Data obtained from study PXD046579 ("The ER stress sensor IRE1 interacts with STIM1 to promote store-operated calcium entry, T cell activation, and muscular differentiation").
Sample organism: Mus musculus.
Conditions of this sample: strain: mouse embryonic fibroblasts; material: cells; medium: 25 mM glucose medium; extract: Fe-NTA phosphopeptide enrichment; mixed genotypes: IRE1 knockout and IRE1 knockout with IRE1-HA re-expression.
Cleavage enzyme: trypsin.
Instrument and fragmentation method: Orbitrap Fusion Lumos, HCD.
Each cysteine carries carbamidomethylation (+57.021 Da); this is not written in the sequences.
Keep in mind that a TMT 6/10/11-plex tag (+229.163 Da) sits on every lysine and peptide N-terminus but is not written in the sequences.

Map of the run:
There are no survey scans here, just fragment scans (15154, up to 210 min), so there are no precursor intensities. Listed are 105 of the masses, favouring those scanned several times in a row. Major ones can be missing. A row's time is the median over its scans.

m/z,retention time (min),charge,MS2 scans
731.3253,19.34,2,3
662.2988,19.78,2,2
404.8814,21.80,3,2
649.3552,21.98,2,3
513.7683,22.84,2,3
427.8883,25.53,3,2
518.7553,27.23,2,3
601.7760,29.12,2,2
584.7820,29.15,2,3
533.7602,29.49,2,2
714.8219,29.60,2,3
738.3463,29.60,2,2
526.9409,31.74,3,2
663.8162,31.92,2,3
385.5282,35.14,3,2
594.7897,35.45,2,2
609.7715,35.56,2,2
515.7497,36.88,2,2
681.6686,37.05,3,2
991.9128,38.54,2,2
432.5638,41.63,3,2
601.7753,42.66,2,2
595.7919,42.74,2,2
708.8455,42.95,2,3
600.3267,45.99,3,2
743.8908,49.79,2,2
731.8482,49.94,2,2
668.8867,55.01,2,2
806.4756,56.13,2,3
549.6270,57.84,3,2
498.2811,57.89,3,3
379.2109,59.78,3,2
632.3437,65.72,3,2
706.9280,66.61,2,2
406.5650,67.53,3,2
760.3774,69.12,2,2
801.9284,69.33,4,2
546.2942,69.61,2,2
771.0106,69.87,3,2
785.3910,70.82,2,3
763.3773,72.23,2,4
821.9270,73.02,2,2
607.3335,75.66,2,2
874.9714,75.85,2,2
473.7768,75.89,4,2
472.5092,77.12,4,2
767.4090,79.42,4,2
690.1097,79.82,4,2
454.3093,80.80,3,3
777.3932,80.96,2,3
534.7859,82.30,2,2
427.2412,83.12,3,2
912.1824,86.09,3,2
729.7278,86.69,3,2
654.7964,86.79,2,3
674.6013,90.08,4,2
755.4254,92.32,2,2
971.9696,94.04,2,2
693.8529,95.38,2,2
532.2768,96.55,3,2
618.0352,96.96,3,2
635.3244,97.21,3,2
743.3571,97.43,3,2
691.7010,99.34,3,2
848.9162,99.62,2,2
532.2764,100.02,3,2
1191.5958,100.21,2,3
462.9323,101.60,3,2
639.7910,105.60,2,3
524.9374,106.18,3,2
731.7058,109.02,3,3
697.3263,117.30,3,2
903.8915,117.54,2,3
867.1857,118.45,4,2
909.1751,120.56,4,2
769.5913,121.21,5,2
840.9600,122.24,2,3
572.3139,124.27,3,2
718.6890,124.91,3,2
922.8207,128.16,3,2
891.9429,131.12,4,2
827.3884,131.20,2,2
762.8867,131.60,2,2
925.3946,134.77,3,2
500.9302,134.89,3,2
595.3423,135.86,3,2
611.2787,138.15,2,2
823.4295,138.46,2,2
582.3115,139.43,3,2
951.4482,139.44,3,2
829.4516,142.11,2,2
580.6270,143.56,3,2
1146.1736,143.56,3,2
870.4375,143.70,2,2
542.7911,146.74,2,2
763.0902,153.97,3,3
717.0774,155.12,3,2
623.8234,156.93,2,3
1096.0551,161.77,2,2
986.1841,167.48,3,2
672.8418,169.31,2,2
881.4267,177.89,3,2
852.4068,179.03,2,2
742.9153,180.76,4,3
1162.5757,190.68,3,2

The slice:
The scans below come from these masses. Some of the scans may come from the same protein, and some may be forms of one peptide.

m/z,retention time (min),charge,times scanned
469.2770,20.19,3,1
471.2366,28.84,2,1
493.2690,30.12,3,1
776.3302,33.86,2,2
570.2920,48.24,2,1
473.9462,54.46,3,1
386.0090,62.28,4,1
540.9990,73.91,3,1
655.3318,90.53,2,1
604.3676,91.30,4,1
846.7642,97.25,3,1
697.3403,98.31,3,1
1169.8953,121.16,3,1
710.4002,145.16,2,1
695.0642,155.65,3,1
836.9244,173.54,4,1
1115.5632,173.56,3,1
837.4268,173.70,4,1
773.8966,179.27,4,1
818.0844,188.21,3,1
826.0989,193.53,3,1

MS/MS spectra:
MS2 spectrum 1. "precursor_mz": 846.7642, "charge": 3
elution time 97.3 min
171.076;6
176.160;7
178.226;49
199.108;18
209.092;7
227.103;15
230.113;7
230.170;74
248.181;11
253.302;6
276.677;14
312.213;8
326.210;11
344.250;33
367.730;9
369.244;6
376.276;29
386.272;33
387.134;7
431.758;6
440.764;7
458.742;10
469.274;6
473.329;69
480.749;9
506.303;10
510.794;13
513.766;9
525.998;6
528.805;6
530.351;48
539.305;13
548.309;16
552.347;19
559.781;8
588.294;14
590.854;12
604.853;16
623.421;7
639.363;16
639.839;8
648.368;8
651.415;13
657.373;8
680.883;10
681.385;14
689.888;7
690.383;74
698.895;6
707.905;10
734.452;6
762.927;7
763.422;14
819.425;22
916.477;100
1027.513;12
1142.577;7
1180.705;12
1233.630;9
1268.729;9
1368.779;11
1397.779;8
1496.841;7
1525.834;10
Annotated peaks: [(376.276, "y(1)"), (473.329, "y(2)"), (530.351, "y(3)"), (690.383, "y(4)"), (819.425, "y(5)"), (916.477, "y(6)"), (458.742, "y(6)^2+"), (386.272, "b(1)"), (1027.513, "y(7)-NH3"), (513.766, "y(7)-H2O^2+"), (552.347, "b(3)-H3PO4"), (276.677, "b(3)-H3PO4^2+"), (651.415, "b(4)-H3PO4"), (326.210, "b(4)-H3PO4^2+"), (440.764, "b(6)-H3PO4^2+"), (480.749, "b(6)-H2O^2+"), (469.274, "b(7)-H3PO4^2+"), (559.781, "b(8)-H2O^2+"), (548.309, "b(9)-H3PO4^2+"), (588.294, "b(9)-H2O^2+"), (604.853, "b(10)-H3PO4^2+"), (648.368, "b(11)-H3PO4^2+"), (698.895, "b(12)-H3PO4^2+"), (762.927, "b(13)-H3PO4^2+"), (199.108, "int(PE-CO)"), (209.092, "int(PE-H2O)"), (227.103, "int(PE)"), (230.113, "int(TQ)"), (387.134, "int(PEC)"), (230.170, "whole tag")]
ID: RPS[Phospho]VTQGTGLSTQPECGPK - 99%
Protein: Non-lysosomal glucosylceramidase (Gba2, Q69ZF3)

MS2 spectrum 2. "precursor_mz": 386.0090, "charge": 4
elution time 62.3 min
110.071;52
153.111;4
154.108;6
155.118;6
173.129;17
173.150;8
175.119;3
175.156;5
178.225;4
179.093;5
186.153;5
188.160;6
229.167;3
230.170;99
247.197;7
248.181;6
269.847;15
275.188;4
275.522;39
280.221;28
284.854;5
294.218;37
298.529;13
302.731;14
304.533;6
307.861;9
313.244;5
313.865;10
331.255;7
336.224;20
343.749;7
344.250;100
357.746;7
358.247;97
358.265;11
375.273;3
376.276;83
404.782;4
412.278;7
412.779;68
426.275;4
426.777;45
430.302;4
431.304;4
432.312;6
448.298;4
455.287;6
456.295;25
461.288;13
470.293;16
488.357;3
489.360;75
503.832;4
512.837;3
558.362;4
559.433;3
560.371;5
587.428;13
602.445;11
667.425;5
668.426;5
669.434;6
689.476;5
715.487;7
Annotated peaks: [(376.276, "y(1)"), (489.360, "y(2)"), (602.445, "y(3)"), (689.476, "y(4)"), (587.428, "b(1)"), (294.218, "b(1)^2+"), (715.487, "b(2)"), (358.247, "b(2)^2+"), (426.777, "b(3)^2+"), (284.854, "b(3)^3+"), (470.293, "b(4)^2+"), (313.865, "b(4)^3+"), (358.265, "y(1)-H2O"), (461.288, "b(4)-H2O^2+"), (559.433, "a(1)"), (110.071, "imm H"), (230.170, "whole tag")]
ID: KQHSLLK - 99%
Protein: Small ribosomal subunit protein uS19 (Rps15, P62843)

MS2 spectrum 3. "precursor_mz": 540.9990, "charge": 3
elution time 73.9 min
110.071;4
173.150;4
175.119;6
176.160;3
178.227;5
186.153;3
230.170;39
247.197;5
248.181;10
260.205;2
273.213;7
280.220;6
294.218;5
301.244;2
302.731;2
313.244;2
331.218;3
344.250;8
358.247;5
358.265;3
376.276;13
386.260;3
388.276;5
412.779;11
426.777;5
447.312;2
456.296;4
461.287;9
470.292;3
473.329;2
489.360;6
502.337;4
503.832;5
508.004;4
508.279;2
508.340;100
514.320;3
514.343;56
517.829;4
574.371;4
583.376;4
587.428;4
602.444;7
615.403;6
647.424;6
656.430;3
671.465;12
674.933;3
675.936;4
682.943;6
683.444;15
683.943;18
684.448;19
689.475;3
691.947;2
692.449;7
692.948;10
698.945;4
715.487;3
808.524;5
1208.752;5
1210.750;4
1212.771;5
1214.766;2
Compared with scan 2, the neutral mass is about 79.97 Da heavier. Shared peaks include scan 2's b(1), b(1)^2+, b(2), b(2)^2+, b(3)^2+, y(1), y(2) and y(3).
Annotated peaks: [(376.276, "y(1)"), (489.360, "y(2)"), (602.444, "y(3)"), (587.428, "b(1)"), (294.218, "b(1)^2+"), (715.487, "b(2)"), (358.247, "b(2)^2+"), (426.777, "b(3)^2+"), (358.265, "y(1)-H2O"), (671.465, "y(4)-H3PO4"), (808.524, "y(5)-H3PO4"), (461.287, "b(4)-H3PO4^2+"), (517.829, "b(5)-H3PO4^2+"), (574.371, "b(6)-H3PO4^2+"), (508.340, "prec-H3PO4^3+"), (110.071, "imm H"), (230.170, "whole tag")]
ID: KQHS[Phospho]LLK - 99%
Protein: Small ribosomal subunit protein uS19 (Rps15, P62843)

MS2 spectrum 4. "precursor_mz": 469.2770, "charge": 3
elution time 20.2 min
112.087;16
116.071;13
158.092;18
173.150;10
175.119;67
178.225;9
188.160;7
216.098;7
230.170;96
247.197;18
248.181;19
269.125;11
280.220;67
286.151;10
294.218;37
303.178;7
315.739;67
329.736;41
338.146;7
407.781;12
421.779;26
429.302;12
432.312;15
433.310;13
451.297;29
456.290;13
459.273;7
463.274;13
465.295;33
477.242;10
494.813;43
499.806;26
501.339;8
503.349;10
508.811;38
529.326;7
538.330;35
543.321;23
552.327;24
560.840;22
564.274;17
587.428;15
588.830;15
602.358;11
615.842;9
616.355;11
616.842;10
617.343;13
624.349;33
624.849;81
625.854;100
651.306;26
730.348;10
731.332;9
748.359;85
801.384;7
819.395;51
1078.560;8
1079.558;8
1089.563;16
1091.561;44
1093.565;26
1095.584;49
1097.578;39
Annotated peaks: [(175.119, "y(1)"), (303.178, "y(2)"), (477.242, "y(4)"), (564.274, "y(5)"), (651.306, "y(6)"), (748.359, "y(7)"), (819.395, "y(8)"), (587.428, "b(1)"), (294.218, "b(1)^2+"), (329.736, "b(2)^2+"), (421.779, "b(4)^2+"), (465.295, "b(5)^2+"), (508.811, "b(6)^2+"), (552.327, "b(7)^2+"), (616.355, "b(8)^2+"), (158.092, "y(1)-NH3"), (286.151, "y(2)-NH3"), (730.348, "y(7)-H2O"), (731.332, "y(7)-NH3"), (801.384, "y(8)-H2O"), (456.290, "b(5)-H2O^2+"), (499.806, "b(6)-H2O^2+"), (543.321, "b(7)-H2O^2+"), (463.274, "prec-H2O^3+"), (112.087, "imm R-NH3"), (230.170, "whole tag")]
ID: KAPSSSSQR - 99%
Protein: 116 kDa U5 small nuclear ribonucleoprotein component (Eftud2, O08810)

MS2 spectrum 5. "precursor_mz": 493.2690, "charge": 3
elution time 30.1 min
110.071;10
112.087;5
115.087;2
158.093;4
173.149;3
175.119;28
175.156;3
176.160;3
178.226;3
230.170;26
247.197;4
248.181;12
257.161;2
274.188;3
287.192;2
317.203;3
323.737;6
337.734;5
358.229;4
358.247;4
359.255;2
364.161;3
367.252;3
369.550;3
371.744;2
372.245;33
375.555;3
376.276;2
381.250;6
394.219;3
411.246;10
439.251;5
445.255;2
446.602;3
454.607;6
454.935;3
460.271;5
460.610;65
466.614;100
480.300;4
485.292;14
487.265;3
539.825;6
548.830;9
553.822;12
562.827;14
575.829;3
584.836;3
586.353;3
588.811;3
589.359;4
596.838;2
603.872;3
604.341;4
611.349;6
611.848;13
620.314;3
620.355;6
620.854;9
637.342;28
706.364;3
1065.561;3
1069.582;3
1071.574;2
Annotated peaks: [(175.119, "y(1)"), (274.188, "y(2)"), (411.246, "y(3)"), (637.342, "y(5)"), (317.203, "b(1)"), (337.734, "b(2)^2+"), (158.093, "y(1)-NH3"), (257.161, "y(2)-NH3"), (394.219, "y(3)-NH3"), (620.314, "y(5)-NH3"), (706.364, "y(6)-H3PO4"), (372.245, "b(3)-H3PO4^2+"), (485.292, "b(5)-H3PO4^2+"), (553.822, "b(6)-H3PO4^2+"), (460.610, "prec-H3PO4^3+"), (487.265, "prec-H2O^3+"), (364.161, "int(PEH)"), (110.071, "imm H"), (112.087, "imm R-NH3"), (230.170, "whole tag")]
ID: SKS[Phospho]PEHVR - 99%
Protein: Protocadherin-19 (Pcdh19, Q80TF3)

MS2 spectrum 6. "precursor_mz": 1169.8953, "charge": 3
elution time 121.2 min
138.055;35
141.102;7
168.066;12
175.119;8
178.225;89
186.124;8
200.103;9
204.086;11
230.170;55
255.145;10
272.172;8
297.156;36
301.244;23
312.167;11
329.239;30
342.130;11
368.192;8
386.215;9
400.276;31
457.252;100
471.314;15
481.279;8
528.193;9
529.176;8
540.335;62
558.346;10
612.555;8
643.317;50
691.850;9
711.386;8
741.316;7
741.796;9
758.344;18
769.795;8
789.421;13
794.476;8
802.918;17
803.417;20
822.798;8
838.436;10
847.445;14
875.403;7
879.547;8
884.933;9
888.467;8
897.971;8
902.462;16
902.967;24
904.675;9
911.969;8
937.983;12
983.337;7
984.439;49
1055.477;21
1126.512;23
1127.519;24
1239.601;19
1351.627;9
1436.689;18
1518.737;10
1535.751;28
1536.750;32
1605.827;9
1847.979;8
Annotated peaks: [(175.119, "y(1)"), (272.172, "y(2)"), (386.215, "y(4)"), (457.252, "y(5)"), (643.317, "y(7)"), (758.344, "y(8)"), (984.439, "y(10)"), (1055.477, "y(11)"), (1126.512, "y(12)"), (1239.601, "y(13)"), (1535.751, "y(16)"), (329.239, "b(1)"), (400.276, "b(2)"), (471.314, "b(3)"), (255.145, "y(2)-NH3"), (312.167, "y(3)-NH3"), (741.316, "y(8)-NH3"), (540.335, "b(4)-H3PO4"), (802.918, "b(14)-H3PO4^2+"), (838.436, "b(15)-H3PO4^2+"), (902.462, "b(16)-H3PO4^2+"), (937.983, "b(17)-H3PO4^2+"), (301.244, "a(1)"), (200.103, "int(QA)"), (297.156, "int(QAP)"), (342.130, "int(PED)"), (368.192, "int(AQAP)"), (481.279, "int(PAQLA)"), (528.193, "int(PEDAD)"), (230.170, "whole tag"), (803.417, "b(14)-H3PO4^2+ 13C"), (902.967, "b(16)-H3PO4^2+ 13C"), (1127.519, "y(12) 13C"), (1536.750, "y(16) 13C")]
ID: VAAS[Phospho]PRPGAEEQAEAQAPAQLAAPEDADAGGPR - 99%
Protein: General transcription factor 3C polypeptide 1 (Gtf3c1, Q8K284)

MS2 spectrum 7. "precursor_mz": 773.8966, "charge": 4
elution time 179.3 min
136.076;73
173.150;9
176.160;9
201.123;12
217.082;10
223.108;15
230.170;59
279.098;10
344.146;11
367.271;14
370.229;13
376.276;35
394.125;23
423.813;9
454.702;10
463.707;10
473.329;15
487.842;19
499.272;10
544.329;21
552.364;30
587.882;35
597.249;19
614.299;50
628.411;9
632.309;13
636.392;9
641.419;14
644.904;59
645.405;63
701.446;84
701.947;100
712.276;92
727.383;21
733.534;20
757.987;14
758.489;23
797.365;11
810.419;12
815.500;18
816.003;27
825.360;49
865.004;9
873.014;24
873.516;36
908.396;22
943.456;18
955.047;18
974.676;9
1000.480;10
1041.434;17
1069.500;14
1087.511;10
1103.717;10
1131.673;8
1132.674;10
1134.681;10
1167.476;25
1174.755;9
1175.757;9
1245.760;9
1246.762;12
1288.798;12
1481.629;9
Annotated peaks: [(376.276, "y(1)"), (733.534, "y(2)"), (367.271, "y(2)^2+"), (423.813, "y(3)^2+"), (974.676, "y(4)"), (487.842, "y(4)^2+"), (1103.717, "y(5)"), (552.364, "y(5)^2+"), (1174.755, "y(6)"), (587.882, "y(6)^2+"), (1288.798, "y(7)"), (644.904, "y(7)^2+"), (701.446, "y(8)^2+"), (757.987, "y(9)^2+"), (815.500, "y(10)^2+"), (873.014, "y(11)^2+"), (597.249, "b(3)"), (712.276, "b(4)"), (825.360, "b(5)"), (1041.434, "b(7)"), (636.392, "y(7)-NH3^2+"), (370.229, "b(2)-H3PO4"), (499.272, "b(3)-H3PO4"), (614.299, "b(4)-H3PO4"), (727.383, "b(5)-H3PO4"), (908.396, "b(6)-H2O"), (943.456, "b(7)-H3PO4"), (1000.480, "b(8)-H3PO4"), (1087.511, "b(9)-H3PO4"), (1167.476, "b(9)-H2O"), (797.365, "a(5)"), (217.082, "int(TD)"), (279.098, "int(YD)"), (344.146, "int(DDI)"), (394.125, "int(YDD)"), (136.076, "imm Y"), (230.170, "whole tag"), (645.405, "y(7)^2+ 13C"), (701.947, "y(8)^2+ 13C"), (758.489, "y(9)^2+ 13C"), (816.003, "y(10)^2+ 13C"), (873.516, "y(11)^2+ 13C"), (1175.757, "y(6) 13C")]
ID: S[Phospho]AEDLTDGSYDDILNAEQLKK - 99%
Protein: Armadillo repeat-containing protein 10 (Armc10, Q9D0L7)

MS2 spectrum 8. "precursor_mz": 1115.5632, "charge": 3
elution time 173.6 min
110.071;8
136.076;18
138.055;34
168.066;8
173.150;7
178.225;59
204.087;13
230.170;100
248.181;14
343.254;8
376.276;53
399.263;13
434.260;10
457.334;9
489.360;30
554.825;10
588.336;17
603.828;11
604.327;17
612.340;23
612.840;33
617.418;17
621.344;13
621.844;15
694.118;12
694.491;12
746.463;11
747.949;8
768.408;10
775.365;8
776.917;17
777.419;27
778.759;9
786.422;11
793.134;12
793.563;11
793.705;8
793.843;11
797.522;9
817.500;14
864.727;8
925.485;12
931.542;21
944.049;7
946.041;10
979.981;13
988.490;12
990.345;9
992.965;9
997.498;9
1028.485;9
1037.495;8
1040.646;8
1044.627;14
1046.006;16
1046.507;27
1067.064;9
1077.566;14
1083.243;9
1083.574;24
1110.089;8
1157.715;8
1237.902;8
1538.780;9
Annotated peaks: [(376.276, "y(1)"), (489.360, "y(2)"), (617.418, "y(3)"), (746.463, "y(4)"), (817.500, "y(5)"), (931.542, "y(6)"), (1044.627, "y(7)"), (1157.715, "y(8)"), (343.254, "b(1)"), (1077.566, "b(7)"), (554.825, "b(8)-H3PO4^2+"), (612.340, "b(9)-H3PO4^2+"), (776.917, "b(12)-H3PO4^2+"), (136.076, "imm Y"), (230.170, "whole tag"), (612.840, "b(9)-H3PO4^2+ 13C"), (777.419, "b(12)-H3PO4^2+ 13C")]
ID: LRPSRS[Phospho]AEDLTDGSYDDILNAEQLK - 50% / LRPS[Phospho]RSAEDLTDGSYDDILNAEQLK - 35% / LRPSRSAEDLT[Phospho]DGSYDDILNAEQLK - 10%
The site of the modification is ambiguous.
Protein: Armadillo repeat-containing protein 10 (Armc10, Q9D0L7)

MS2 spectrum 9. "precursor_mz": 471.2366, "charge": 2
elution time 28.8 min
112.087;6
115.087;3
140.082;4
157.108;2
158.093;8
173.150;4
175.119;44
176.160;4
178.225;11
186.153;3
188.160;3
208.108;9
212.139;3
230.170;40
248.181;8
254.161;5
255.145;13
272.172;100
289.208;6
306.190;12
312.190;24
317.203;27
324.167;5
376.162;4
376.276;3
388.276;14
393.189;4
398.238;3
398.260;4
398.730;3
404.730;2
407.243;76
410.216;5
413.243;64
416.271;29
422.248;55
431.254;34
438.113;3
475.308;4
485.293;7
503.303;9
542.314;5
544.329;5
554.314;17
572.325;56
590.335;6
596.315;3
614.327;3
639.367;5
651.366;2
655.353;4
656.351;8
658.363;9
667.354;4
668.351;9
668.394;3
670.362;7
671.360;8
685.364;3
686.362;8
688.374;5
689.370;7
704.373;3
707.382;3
Annotated peaks: none
ID: unidentified

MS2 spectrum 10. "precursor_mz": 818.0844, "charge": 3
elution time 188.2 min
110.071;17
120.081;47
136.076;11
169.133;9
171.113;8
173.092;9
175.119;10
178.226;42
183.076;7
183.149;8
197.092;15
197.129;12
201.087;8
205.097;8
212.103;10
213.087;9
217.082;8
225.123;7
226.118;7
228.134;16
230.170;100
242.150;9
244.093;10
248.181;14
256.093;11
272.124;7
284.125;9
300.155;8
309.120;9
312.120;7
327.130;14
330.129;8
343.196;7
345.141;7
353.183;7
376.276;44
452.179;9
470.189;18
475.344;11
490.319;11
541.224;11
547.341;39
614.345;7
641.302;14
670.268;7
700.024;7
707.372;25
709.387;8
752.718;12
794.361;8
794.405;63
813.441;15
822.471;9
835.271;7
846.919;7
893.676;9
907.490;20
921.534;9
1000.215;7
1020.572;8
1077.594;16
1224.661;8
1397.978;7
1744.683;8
Annotated peaks: none
ID: no reliable match

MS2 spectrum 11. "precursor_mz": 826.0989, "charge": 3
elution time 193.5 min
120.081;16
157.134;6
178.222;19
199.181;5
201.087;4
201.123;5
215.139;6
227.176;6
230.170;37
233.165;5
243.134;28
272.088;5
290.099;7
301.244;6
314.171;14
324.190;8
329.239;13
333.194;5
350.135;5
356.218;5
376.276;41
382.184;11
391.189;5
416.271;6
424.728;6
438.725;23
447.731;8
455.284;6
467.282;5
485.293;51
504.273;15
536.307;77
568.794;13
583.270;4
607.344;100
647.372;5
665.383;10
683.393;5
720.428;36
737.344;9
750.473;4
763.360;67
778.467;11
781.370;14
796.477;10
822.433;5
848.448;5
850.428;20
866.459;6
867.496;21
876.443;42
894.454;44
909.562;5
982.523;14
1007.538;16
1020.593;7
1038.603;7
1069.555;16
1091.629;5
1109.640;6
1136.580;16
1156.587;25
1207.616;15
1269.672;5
Annotated peaks: [(376.276, "y(1)"), (536.307, "y(2)"), (607.344, "y(3)"), (720.428, "y(4)"), (867.496, "y(5)"), (982.523, "y(6)"), (1069.555, "y(7)"), (1156.587, "y(8)"), (1269.672, "y(9)"), (329.239, "b(1)"), (416.271, "b(2)"), (583.270, "b(3)"), (781.370, "b(5)"), (894.454, "b(6)"), (1007.538, "b(7)"), (1136.580, "b(8)"), (1207.616, "b(9)"), (485.293, "b(3)-H3PO4"), (683.393, "b(5)-H3PO4"), (763.360, "b(5)-H2O"), (796.477, "b(6)-H3PO4"), (876.443, "b(6)-H2O"), (909.562, "b(7)-H3PO4"), (1038.603, "b(8)-H3PO4"), (1109.640, "b(9)-H3PO4"), (301.244, "a(1)"), (866.459, "a(6)"), (199.181, "int(LL-CO)"), (201.087, "int(EA)"), (201.123, "int(LS)"), (215.139, "int(TL)"), (227.176, "int(LL)"), (243.134, "int(LE)"), (272.088, "int(SSD-H2O)"), (290.099, "int(SSD)"), (314.171, "int(LEA)"), (350.135, "int(SDF)"), (356.218, "int(LLE)"), (120.081, "imm F"), (230.170, "whole tag")]
ID: VSS[Phospho]PTLLEALSSDFLACK - 98%
Protein: E3 ubiquitin-protein ligase TRIM56 (Trim56, Q80VI1)

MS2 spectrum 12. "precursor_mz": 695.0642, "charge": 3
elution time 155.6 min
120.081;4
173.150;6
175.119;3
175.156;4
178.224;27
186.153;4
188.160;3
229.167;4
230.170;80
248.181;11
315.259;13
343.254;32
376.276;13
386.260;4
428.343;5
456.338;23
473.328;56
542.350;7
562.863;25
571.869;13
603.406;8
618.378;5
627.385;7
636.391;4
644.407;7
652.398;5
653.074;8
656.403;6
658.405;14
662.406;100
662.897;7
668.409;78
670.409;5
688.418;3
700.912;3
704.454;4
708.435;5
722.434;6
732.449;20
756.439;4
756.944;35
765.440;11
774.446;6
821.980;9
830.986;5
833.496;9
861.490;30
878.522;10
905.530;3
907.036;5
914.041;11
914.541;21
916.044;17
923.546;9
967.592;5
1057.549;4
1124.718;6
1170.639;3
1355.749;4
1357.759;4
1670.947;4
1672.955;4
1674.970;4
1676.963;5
Annotated peaks: [(376.276, "y(1)"), (473.328, "y(2)"), (343.254, "b(1)"), (456.338, "b(2)"), (603.406, "b(3)"), (732.449, "b(4)"), (861.490, "b(5)"), (658.405, "b(7)^2+"), (722.434, "b(8)^2+"), (542.350, "y(3)-H3PO4"), (670.409, "y(4)-H3PO4"), (1124.718, "y(6)-H3PO4"), (562.863, "y(6)-H3PO4^2+"), (627.385, "y(7)-H3PO4^2+"), (765.440, "y(9)-H3PO4^2+"), (821.980, "y(10)-H3PO4^2+"), (756.944, "b(9)-H3PO4^2+"), (315.259, "a(1)"), (428.343, "a(2)"), (704.454, "a(4)"), (833.496, "a(5)"), (662.406, "prec-H3PO4^3+"), (120.081, "imm F"), (230.170, "whole tag")]
ID: LIFEEPKQS[Phospho]PK - 99%
Protein: E3 ubiquitin-protein ligase TRIM56 (Trim56, Q80VI1)

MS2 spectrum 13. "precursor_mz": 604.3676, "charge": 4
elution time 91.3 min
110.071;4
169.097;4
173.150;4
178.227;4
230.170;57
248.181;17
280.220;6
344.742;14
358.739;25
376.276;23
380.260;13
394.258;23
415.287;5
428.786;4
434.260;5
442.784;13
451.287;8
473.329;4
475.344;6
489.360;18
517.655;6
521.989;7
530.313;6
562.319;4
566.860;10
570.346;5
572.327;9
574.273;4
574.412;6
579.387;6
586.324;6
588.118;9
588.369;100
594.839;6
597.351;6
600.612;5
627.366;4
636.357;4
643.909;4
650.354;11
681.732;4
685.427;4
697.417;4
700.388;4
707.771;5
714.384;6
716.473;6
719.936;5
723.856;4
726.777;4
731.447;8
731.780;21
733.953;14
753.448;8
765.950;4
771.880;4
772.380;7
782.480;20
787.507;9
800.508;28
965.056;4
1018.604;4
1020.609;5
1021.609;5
Annotated peaks: [(376.276, "y(1)"), (475.344, "y(2)"), (574.412, "y(3)"), (800.508, "y(5)"), (579.387, "y(6)^2+"), (643.909, "y(7)^2+"), (765.950, "y(9)^2+"), (716.473, "b(2)"), (358.739, "b(2)^2+"), (787.507, "b(3)"), (394.258, "b(3)^2+"), (442.784, "b(4)^2+"), (733.953, "y(9)-CH4SO^2+"), (588.369, "prec-CH4SO^4+"), (230.170, "whole tag")]
ID: KEAPPM[Oxidation]EKPEVVK - 99%
Protein: Small ribosomal subunit protein uS19 (Rps15, P62843)

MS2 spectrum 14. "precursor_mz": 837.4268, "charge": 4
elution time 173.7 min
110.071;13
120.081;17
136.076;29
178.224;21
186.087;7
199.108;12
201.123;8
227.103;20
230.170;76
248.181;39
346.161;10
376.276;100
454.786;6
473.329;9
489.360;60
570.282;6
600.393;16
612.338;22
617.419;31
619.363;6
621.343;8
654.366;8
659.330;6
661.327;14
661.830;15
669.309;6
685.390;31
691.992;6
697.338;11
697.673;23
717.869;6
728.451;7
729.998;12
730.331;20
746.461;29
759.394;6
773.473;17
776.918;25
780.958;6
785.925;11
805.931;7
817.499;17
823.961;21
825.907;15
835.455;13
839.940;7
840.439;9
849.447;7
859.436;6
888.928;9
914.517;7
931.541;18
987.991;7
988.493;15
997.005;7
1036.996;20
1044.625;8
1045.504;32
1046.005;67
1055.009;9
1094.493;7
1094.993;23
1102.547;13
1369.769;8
Annotated peaks: [(376.276, "y(1)"), (489.360, "y(2)"), (617.419, "y(3)"), (746.461, "y(4)"), (817.499, "y(5)"), (931.541, "y(6)"), (1044.625, "y(7)"), (661.327, "b(9)^2+"), (717.869, "b(10)^2+"), (825.907, "b(12)^2+"), (1094.493, "b(17)^2+"), (729.998, "b(17)^3+"), (600.393, "y(3)-NH3"), (728.451, "y(4)-H2O"), (914.517, "y(6)-NH3"), (454.786, "b(6)-H3PO4^2+"), (612.338, "b(9)-H3PO4^2+"), (759.394, "b(11)-H2O^2+"), (776.918, "b(12)-H3PO4^2+"), (888.928, "b(14)-H2O^2+"), (987.991, "b(16)-H3PO4^2+"), (1045.504, "b(17)-H3PO4^2+"), (186.087, "int(NA)"), (136.076, "imm Y"), (230.170, "whole tag"), (661.830, "b(9)^2+ 13C"), (730.331, "b(17)^3+ 13C"), (988.493, "b(16)-H3PO4^2+ 13C"), (1046.005, "b(17)-H3PO4^2+ 13C"), (1094.993, "b(17)^2+ 13C")]
ID: LRPSRS[Phospho]AEDLTDGSYDDILNAEQLK via the M+2 peak - 55% / LRPS[Phospho]RSAEDLTDGSYDDILNAEQLK via the M+2 peak - 45%
The site of the modification is ambiguous.
Protein: Armadillo repeat-containing protein 10 (Armc10, Q9D0L7)

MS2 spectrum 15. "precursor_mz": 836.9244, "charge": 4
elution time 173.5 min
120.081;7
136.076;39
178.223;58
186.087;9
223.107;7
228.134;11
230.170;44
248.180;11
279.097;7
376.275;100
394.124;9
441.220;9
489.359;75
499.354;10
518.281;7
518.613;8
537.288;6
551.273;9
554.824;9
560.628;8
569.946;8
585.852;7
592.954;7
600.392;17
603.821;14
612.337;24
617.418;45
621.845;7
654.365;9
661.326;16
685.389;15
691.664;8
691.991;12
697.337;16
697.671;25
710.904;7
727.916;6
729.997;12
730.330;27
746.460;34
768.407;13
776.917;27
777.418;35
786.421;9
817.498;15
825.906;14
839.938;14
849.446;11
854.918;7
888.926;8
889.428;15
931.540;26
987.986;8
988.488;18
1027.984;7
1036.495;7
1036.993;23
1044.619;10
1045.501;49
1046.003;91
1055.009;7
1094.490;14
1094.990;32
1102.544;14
Annotated peaks: [(376.275, "y(1)"), (489.359, "y(2)"), (617.418, "y(3)"), (746.460, "y(4)"), (817.498, "y(5)"), (931.540, "y(6)"), (1044.619, "y(7)"), (499.354, "b(2)"), (661.326, "b(9)^2+"), (441.220, "b(9)^3+"), (825.906, "b(12)^2+"), (569.946, "b(13)^3+"), (1094.490, "b(17)^2+"), (729.997, "b(17)^3+"), (600.392, "y(3)-NH3"), (554.824, "b(8)-H3PO4^2+"), (612.337, "b(9)-H3PO4^2+"), (776.917, "b(12)-H3PO4^2+"), (888.926, "b(14)-H2O^2+"), (987.986, "b(16)-H3PO4^2+"), (1045.501, "b(17)-H3PO4^2+"), (186.087, "int(NA)"), (228.134, "int(LN)"), (279.097, "int(YD)"), (394.124, "int(YDD)"), (136.076, "imm Y"), (230.170, "whole tag"), (730.330, "b(17)^3+ 13C"), (777.418, "b(12)-H3PO4^2+ 13C"), (889.428, "b(14)-H2O^2+ 13C"), (988.488, "b(16)-H3PO4^2+ 13C"), (1046.003, "b(17)-H3PO4^2+ 13C"), (1094.990, "b(17)^2+ 13C")]
ID: LRPSRS[Phospho]AEDLTDGSYDDILNAEQLK - 55% / LRPS[Phospho]RSAEDLTDGSYDDILNAEQLK - 45%
The site of the modification is ambiguous.
Protein: Armadillo repeat-containing protein 10 (Armc10, Q9D0L7)

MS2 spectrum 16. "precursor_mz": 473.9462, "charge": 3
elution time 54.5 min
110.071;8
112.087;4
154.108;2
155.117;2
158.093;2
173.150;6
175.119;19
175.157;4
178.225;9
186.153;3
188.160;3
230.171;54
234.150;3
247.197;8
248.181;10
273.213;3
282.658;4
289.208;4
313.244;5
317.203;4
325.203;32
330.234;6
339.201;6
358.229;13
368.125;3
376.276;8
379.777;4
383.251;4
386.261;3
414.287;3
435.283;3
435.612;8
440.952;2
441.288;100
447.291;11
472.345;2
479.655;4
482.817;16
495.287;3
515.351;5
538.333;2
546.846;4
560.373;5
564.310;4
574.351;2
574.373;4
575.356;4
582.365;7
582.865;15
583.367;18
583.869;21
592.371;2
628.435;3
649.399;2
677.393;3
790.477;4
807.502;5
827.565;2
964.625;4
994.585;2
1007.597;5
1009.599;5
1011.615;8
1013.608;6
Annotated peaks: [(175.119, "y(1)"), (379.777, "y(4)^2+"), (358.229, "b(1)"), (495.287, "b(2)"), (158.093, "y(1)-NH3"), (515.351, "y(2)-NH3"), (628.435, "y(3)-NH3"), (827.565, "y(5)-H3PO4"), (414.287, "y(5)-H3PO4^2+"), (964.625, "y(6)-H3PO4"), (482.817, "y(6)-H3PO4^2+"), (564.310, "b(3)-H3PO4"), (282.658, "b(3)-H3PO4^2+"), (677.393, "b(4)-H3PO4"), (339.201, "b(4)-H3PO4^2+"), (790.477, "b(5)-H3PO4"), (574.373, "b(6)-H3PO4^2+"), (330.234, "a(1)"), (441.288, "prec-H3PO4^3+"), (110.071, "imm H"), (112.087, "imm R-NH3"), (230.171, "whole tag")]
ID: QHS[Phospho]LLKR - 99%
Protein: Small ribosomal subunit protein uS19 (Rps15, P62843)

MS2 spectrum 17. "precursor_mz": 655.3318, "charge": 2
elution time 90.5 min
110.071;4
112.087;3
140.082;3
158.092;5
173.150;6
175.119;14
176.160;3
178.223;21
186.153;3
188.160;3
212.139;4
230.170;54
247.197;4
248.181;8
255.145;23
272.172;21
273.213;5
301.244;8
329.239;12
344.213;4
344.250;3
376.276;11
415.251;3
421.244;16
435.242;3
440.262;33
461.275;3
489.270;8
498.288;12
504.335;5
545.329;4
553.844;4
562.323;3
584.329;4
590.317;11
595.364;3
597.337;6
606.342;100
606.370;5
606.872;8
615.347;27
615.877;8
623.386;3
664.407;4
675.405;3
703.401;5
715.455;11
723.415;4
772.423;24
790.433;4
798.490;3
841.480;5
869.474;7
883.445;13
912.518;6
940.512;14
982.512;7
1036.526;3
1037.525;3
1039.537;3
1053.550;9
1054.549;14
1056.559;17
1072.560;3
Annotated peaks: [(175.119, "y(1)"), (272.172, "y(2)"), (440.262, "y(4)"), (329.239, "b(1)"), (489.270, "b(2)"), (590.317, "b(3)"), (703.401, "b(4)"), (158.092, "y(1)-NH3"), (255.145, "y(2)-NH3"), (723.415, "y(7)-H3PO4"), (883.445, "y(8)-H3PO4"), (772.423, "b(5)-H3PO4"), (869.474, "b(6)-H3PO4"), (940.512, "b(7)-H3PO4"), (301.244, "a(1)"), (461.275, "a(2)"), (562.323, "a(3)"), (675.405, "a(4)"), (606.342, "prec-H3PO4^2+"), (112.087, "imm R-NH3"), (230.170, "whole tag")]
ID: VCTIS[Phospho]PAPR - 99%
Protein: Protein CBFA2T2 (Cbfa2t2, O70374)

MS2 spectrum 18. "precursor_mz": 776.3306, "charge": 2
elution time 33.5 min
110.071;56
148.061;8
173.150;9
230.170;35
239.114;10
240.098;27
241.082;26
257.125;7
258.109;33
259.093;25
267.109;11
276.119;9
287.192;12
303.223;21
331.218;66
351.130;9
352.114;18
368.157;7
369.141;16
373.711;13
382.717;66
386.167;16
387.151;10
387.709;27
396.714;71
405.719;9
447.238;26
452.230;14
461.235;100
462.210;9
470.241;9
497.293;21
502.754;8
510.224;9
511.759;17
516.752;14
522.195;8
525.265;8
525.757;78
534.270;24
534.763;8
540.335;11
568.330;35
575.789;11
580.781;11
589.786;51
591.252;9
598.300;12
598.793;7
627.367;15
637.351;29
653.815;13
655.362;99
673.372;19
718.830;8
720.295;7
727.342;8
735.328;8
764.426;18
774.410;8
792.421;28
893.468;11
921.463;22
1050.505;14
Annotated peaks: [(148.061, "y(1)"), (276.119, "y(2)"), (331.218, "b(1)"), (510.224, "b(7)^2+"), (258.109, "y(2)-H2O"), (259.093, "y(2)-NH3"), (386.167, "y(3)-H2O"), (387.151, "y(3)-NH3"), (497.293, "b(3)-H3PO4"), (568.330, "b(4)-H3PO4"), (655.362, "b(5)-H3PO4"), (735.328, "b(5)-H2O"), (792.421, "b(6)-H3PO4"), (396.714, "b(6)-H3PO4^2+"), (921.463, "b(7)-H3PO4"), (461.235, "b(7)-H3PO4^2+"), (1050.505, "b(8)-H3PO4"), (525.757, "b(8)-H3PO4^2+"), (589.786, "b(9)-H3PO4^2+"), (653.815, "b(10)-H3PO4^2+"), (303.223, "a(1)"), (727.342, "prec-H3PO4^2+"), (239.114, "int(HE-CO)"), (257.125, "int(QQ)"), (267.109, "int(HE)"), (110.071, "imm H"), (230.170, "whole tag")]
ID: TPS[Phospho]ASHEEQQE - 95%
Protein: Small glutamine-rich tetratricopeptide repeat-containing protein alpha (Sgta, Q8BJU0)

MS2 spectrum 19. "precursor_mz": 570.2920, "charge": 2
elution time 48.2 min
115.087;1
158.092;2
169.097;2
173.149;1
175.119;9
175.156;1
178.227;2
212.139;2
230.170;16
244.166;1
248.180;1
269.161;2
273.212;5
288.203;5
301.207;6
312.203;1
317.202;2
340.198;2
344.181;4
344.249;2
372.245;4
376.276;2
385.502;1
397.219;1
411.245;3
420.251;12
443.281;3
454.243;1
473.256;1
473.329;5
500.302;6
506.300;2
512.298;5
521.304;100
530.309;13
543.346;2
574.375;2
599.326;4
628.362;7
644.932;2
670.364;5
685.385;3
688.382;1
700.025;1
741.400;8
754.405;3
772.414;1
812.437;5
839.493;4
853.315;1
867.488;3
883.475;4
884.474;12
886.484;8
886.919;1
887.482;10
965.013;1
Annotated peaks: [(175.119, "y(1)"), (288.203, "y(2)"), (301.207, "b(1)"), (372.245, "b(2)"), (443.281, "b(3)"), (500.302, "b(4)"), (628.362, "b(6)"), (685.385, "b(7)"), (158.092, "y(1)-NH3"), (599.326, "y(7)-H3PO4"), (670.364, "y(8)-H3PO4"), (741.400, "y(9)-H3PO4"), (754.405, "b(8)-H3PO4"), (867.488, "b(9)-H3PO4"), (273.212, "a(1)"), (344.249, "a(2)"), (521.304, "prec-H3PO4^2+"), (230.170, "whole tag")]
ID: AAAGAGGS[Phospho]LR - 95% / AAQQGS[Phospho]LR - 5%
More than one sequence is compatible with the scan.
Protein: Leucine zipper putative tumor suppressor 2 (Lzts2, Q91YU6)

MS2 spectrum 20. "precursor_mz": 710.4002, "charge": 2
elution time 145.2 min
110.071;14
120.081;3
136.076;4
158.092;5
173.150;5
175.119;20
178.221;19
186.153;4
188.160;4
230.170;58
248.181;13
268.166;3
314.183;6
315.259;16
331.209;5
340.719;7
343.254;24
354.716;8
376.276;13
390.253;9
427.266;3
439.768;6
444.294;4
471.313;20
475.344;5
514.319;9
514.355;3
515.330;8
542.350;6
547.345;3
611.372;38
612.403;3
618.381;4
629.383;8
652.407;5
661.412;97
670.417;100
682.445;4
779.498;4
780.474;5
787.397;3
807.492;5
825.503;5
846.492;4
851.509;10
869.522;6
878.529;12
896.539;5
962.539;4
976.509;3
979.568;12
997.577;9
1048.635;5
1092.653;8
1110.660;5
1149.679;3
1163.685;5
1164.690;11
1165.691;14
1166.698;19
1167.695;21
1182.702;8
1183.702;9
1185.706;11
Annotated peaks: [(175.119, "y(1)"), (331.209, "y(3)"), (444.294, "y(4)"), (515.330, "y(5)"), (343.254, "b(1)"), (471.313, "b(2)"), (542.350, "b(3)"), (976.509, "b(7)"), (158.092, "y(1)-NH3"), (314.183, "y(3)-NH3"), (427.266, "y(4)-NH3"), (780.474, "y(8)-H3PO4"), (851.509, "y(9)-H3PO4"), (979.568, "y(10)-H3PO4"), (611.372, "b(4)-H3PO4"), (807.492, "b(6)-H3PO4"), (878.529, "b(7)-H3PO4"), (1048.635, "b(9)-H3PO4"), (315.259, "a(1)"), (514.355, "a(3)"), (661.412, "prec-H3PO4^2+"), (268.166, "int(PVA)"), (230.170, "whole tag")]
ID: LQAS[Phospho]PVALGVR - 99%
Protein: Activator of 90 kDa heat shock protein ATPase homolog 2 (Ahsa2, Q8N9S3)

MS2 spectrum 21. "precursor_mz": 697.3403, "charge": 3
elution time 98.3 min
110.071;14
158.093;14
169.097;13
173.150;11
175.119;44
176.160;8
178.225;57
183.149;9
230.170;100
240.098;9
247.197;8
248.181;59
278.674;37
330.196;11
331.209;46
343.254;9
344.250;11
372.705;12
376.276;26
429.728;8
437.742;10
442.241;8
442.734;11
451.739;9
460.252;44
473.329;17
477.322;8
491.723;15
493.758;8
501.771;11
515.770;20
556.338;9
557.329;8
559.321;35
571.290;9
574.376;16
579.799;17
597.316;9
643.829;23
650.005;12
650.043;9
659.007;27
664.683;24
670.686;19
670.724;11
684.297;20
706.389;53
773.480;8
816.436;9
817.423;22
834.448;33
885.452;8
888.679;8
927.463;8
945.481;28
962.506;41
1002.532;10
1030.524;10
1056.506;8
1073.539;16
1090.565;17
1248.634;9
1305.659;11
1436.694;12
Annotated peaks: [(175.119, "y(1)"), (331.209, "y(3)"), (460.252, "y(4)"), (559.321, "y(5)"), (706.389, "y(6)"), (834.448, "y(7)"), (962.506, "y(8)"), (1090.565, "y(9)"), (1248.634, "y(11)"), (1305.659, "y(12)"), (1436.694, "y(13)"), (158.093, "y(1)-NH3"), (442.241, "y(4)-H2O"), (816.436, "y(7)-H2O"), (817.423, "y(7)-NH3"), (945.481, "y(8)-NH3"), (1073.539, "y(9)-NH3"), (556.338, "b(3)-H3PO4"), (278.674, "b(3)-H3PO4^2+"), (372.705, "b(5)-H3PO4^2+"), (451.739, "b(7)-H3PO4^2+"), (491.723, "b(7)-H2O^2+"), (1030.524, "b(8)-H3PO4"), (515.770, "b(8)-H3PO4^2+"), (579.799, "b(9)-H3PO4^2+"), (643.829, "b(10)-H3PO4^2+"), (684.297, "b(10)-NH3^2+"), (664.683, "prec-H3PO4^3+"), (230.170, "whole tag")]
ID: RTS[Phospho]MGGTQQQFVEGVR - 85% / RT[Phospho]SMGGTQQQFVEGVR - 10%
The site of the modification is ambiguous.
Protein: Catenin beta-1 (Ctnnb1, Q02248)

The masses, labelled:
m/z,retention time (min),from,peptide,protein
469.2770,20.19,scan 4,KAPSSSSQR,Eftud2
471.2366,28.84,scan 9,unassigned,-
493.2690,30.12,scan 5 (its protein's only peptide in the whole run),SKS[Phospho]PEHVR,Pcdh19 (rests on one peptide)
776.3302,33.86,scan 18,TPS[Phospho]ASHEEQQE,Sgta
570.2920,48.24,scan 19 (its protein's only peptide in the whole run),AAAGAGGS[Phospho]LR,Lzts2 (rests on one peptide)
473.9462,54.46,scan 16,QHS[Phospho]LLKR,Rps15
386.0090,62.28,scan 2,KQHSLLK,Rps15
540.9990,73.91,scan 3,KQHS[Phospho]LLK,Rps15
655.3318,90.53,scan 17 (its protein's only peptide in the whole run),VCTIS[Phospho]PAPR,Cbfa2t2 (rests on one peptide)
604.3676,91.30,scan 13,KEAPPM[Oxidation]EKPEVVK,Rps15
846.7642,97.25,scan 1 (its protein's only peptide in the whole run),RPS[Phospho]VTQGTGLSTQPECGPK,Gba2 (rests on one peptide)
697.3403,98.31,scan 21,RTS[Phospho]MGGTQQQFVEGVR (site uncertain),Ctnnb1
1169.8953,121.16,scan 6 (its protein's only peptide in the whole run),VAAS[Phospho]PRPGAEEQAEAQAPAQLAAPEDADAGGPR,Gtf3c1 (rests on one peptide)
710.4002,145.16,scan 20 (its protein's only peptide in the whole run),LQAS[Phospho]PVALGVR,Ahsa2 (rests on one peptide)
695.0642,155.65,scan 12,LIFEEPKQS[Phospho]PK,Trim56
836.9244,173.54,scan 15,LRPSRS[Phospho]AEDLTDGSYDDILNAEQLK (site uncertain),Armc10
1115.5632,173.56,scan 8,LRPSRS[Phospho]AEDLTDGSYDDILNAEQLK (site uncertain),Armc10
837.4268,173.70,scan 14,LRPSRS[Phospho]AEDLTDGSYDDILNAEQLK via the M+2 peak (site uncertain),Armc10
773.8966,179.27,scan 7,S[Phospho]AEDLTDGSYDDILNAEQLKK,Armc10
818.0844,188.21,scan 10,unassigned,-
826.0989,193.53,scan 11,VSS[Phospho]PTLLEALSSDFLACK,Trim56

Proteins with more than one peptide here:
- Scans 2, 3, 13 and 16: 3 peptides of Small ribosomal subunit protein uS19 (Rps15, P62843). These scans cover residues 52-59 and 65-77 of its 145 residues.
- Scans 7, 8, 14 and 15: 2 peptides of Armadillo repeat-containing protein 10 (Armc10, Q9D0L7). These scans cover residues 38-63 of its 306 residues.
- Scans 11 and 12: 2 peptides of E3 ubiquitin-protein ligase TRIM56 (Trim56, Q80VI1). These scans cover residues 5-22 and 368-378 of its 734 residues.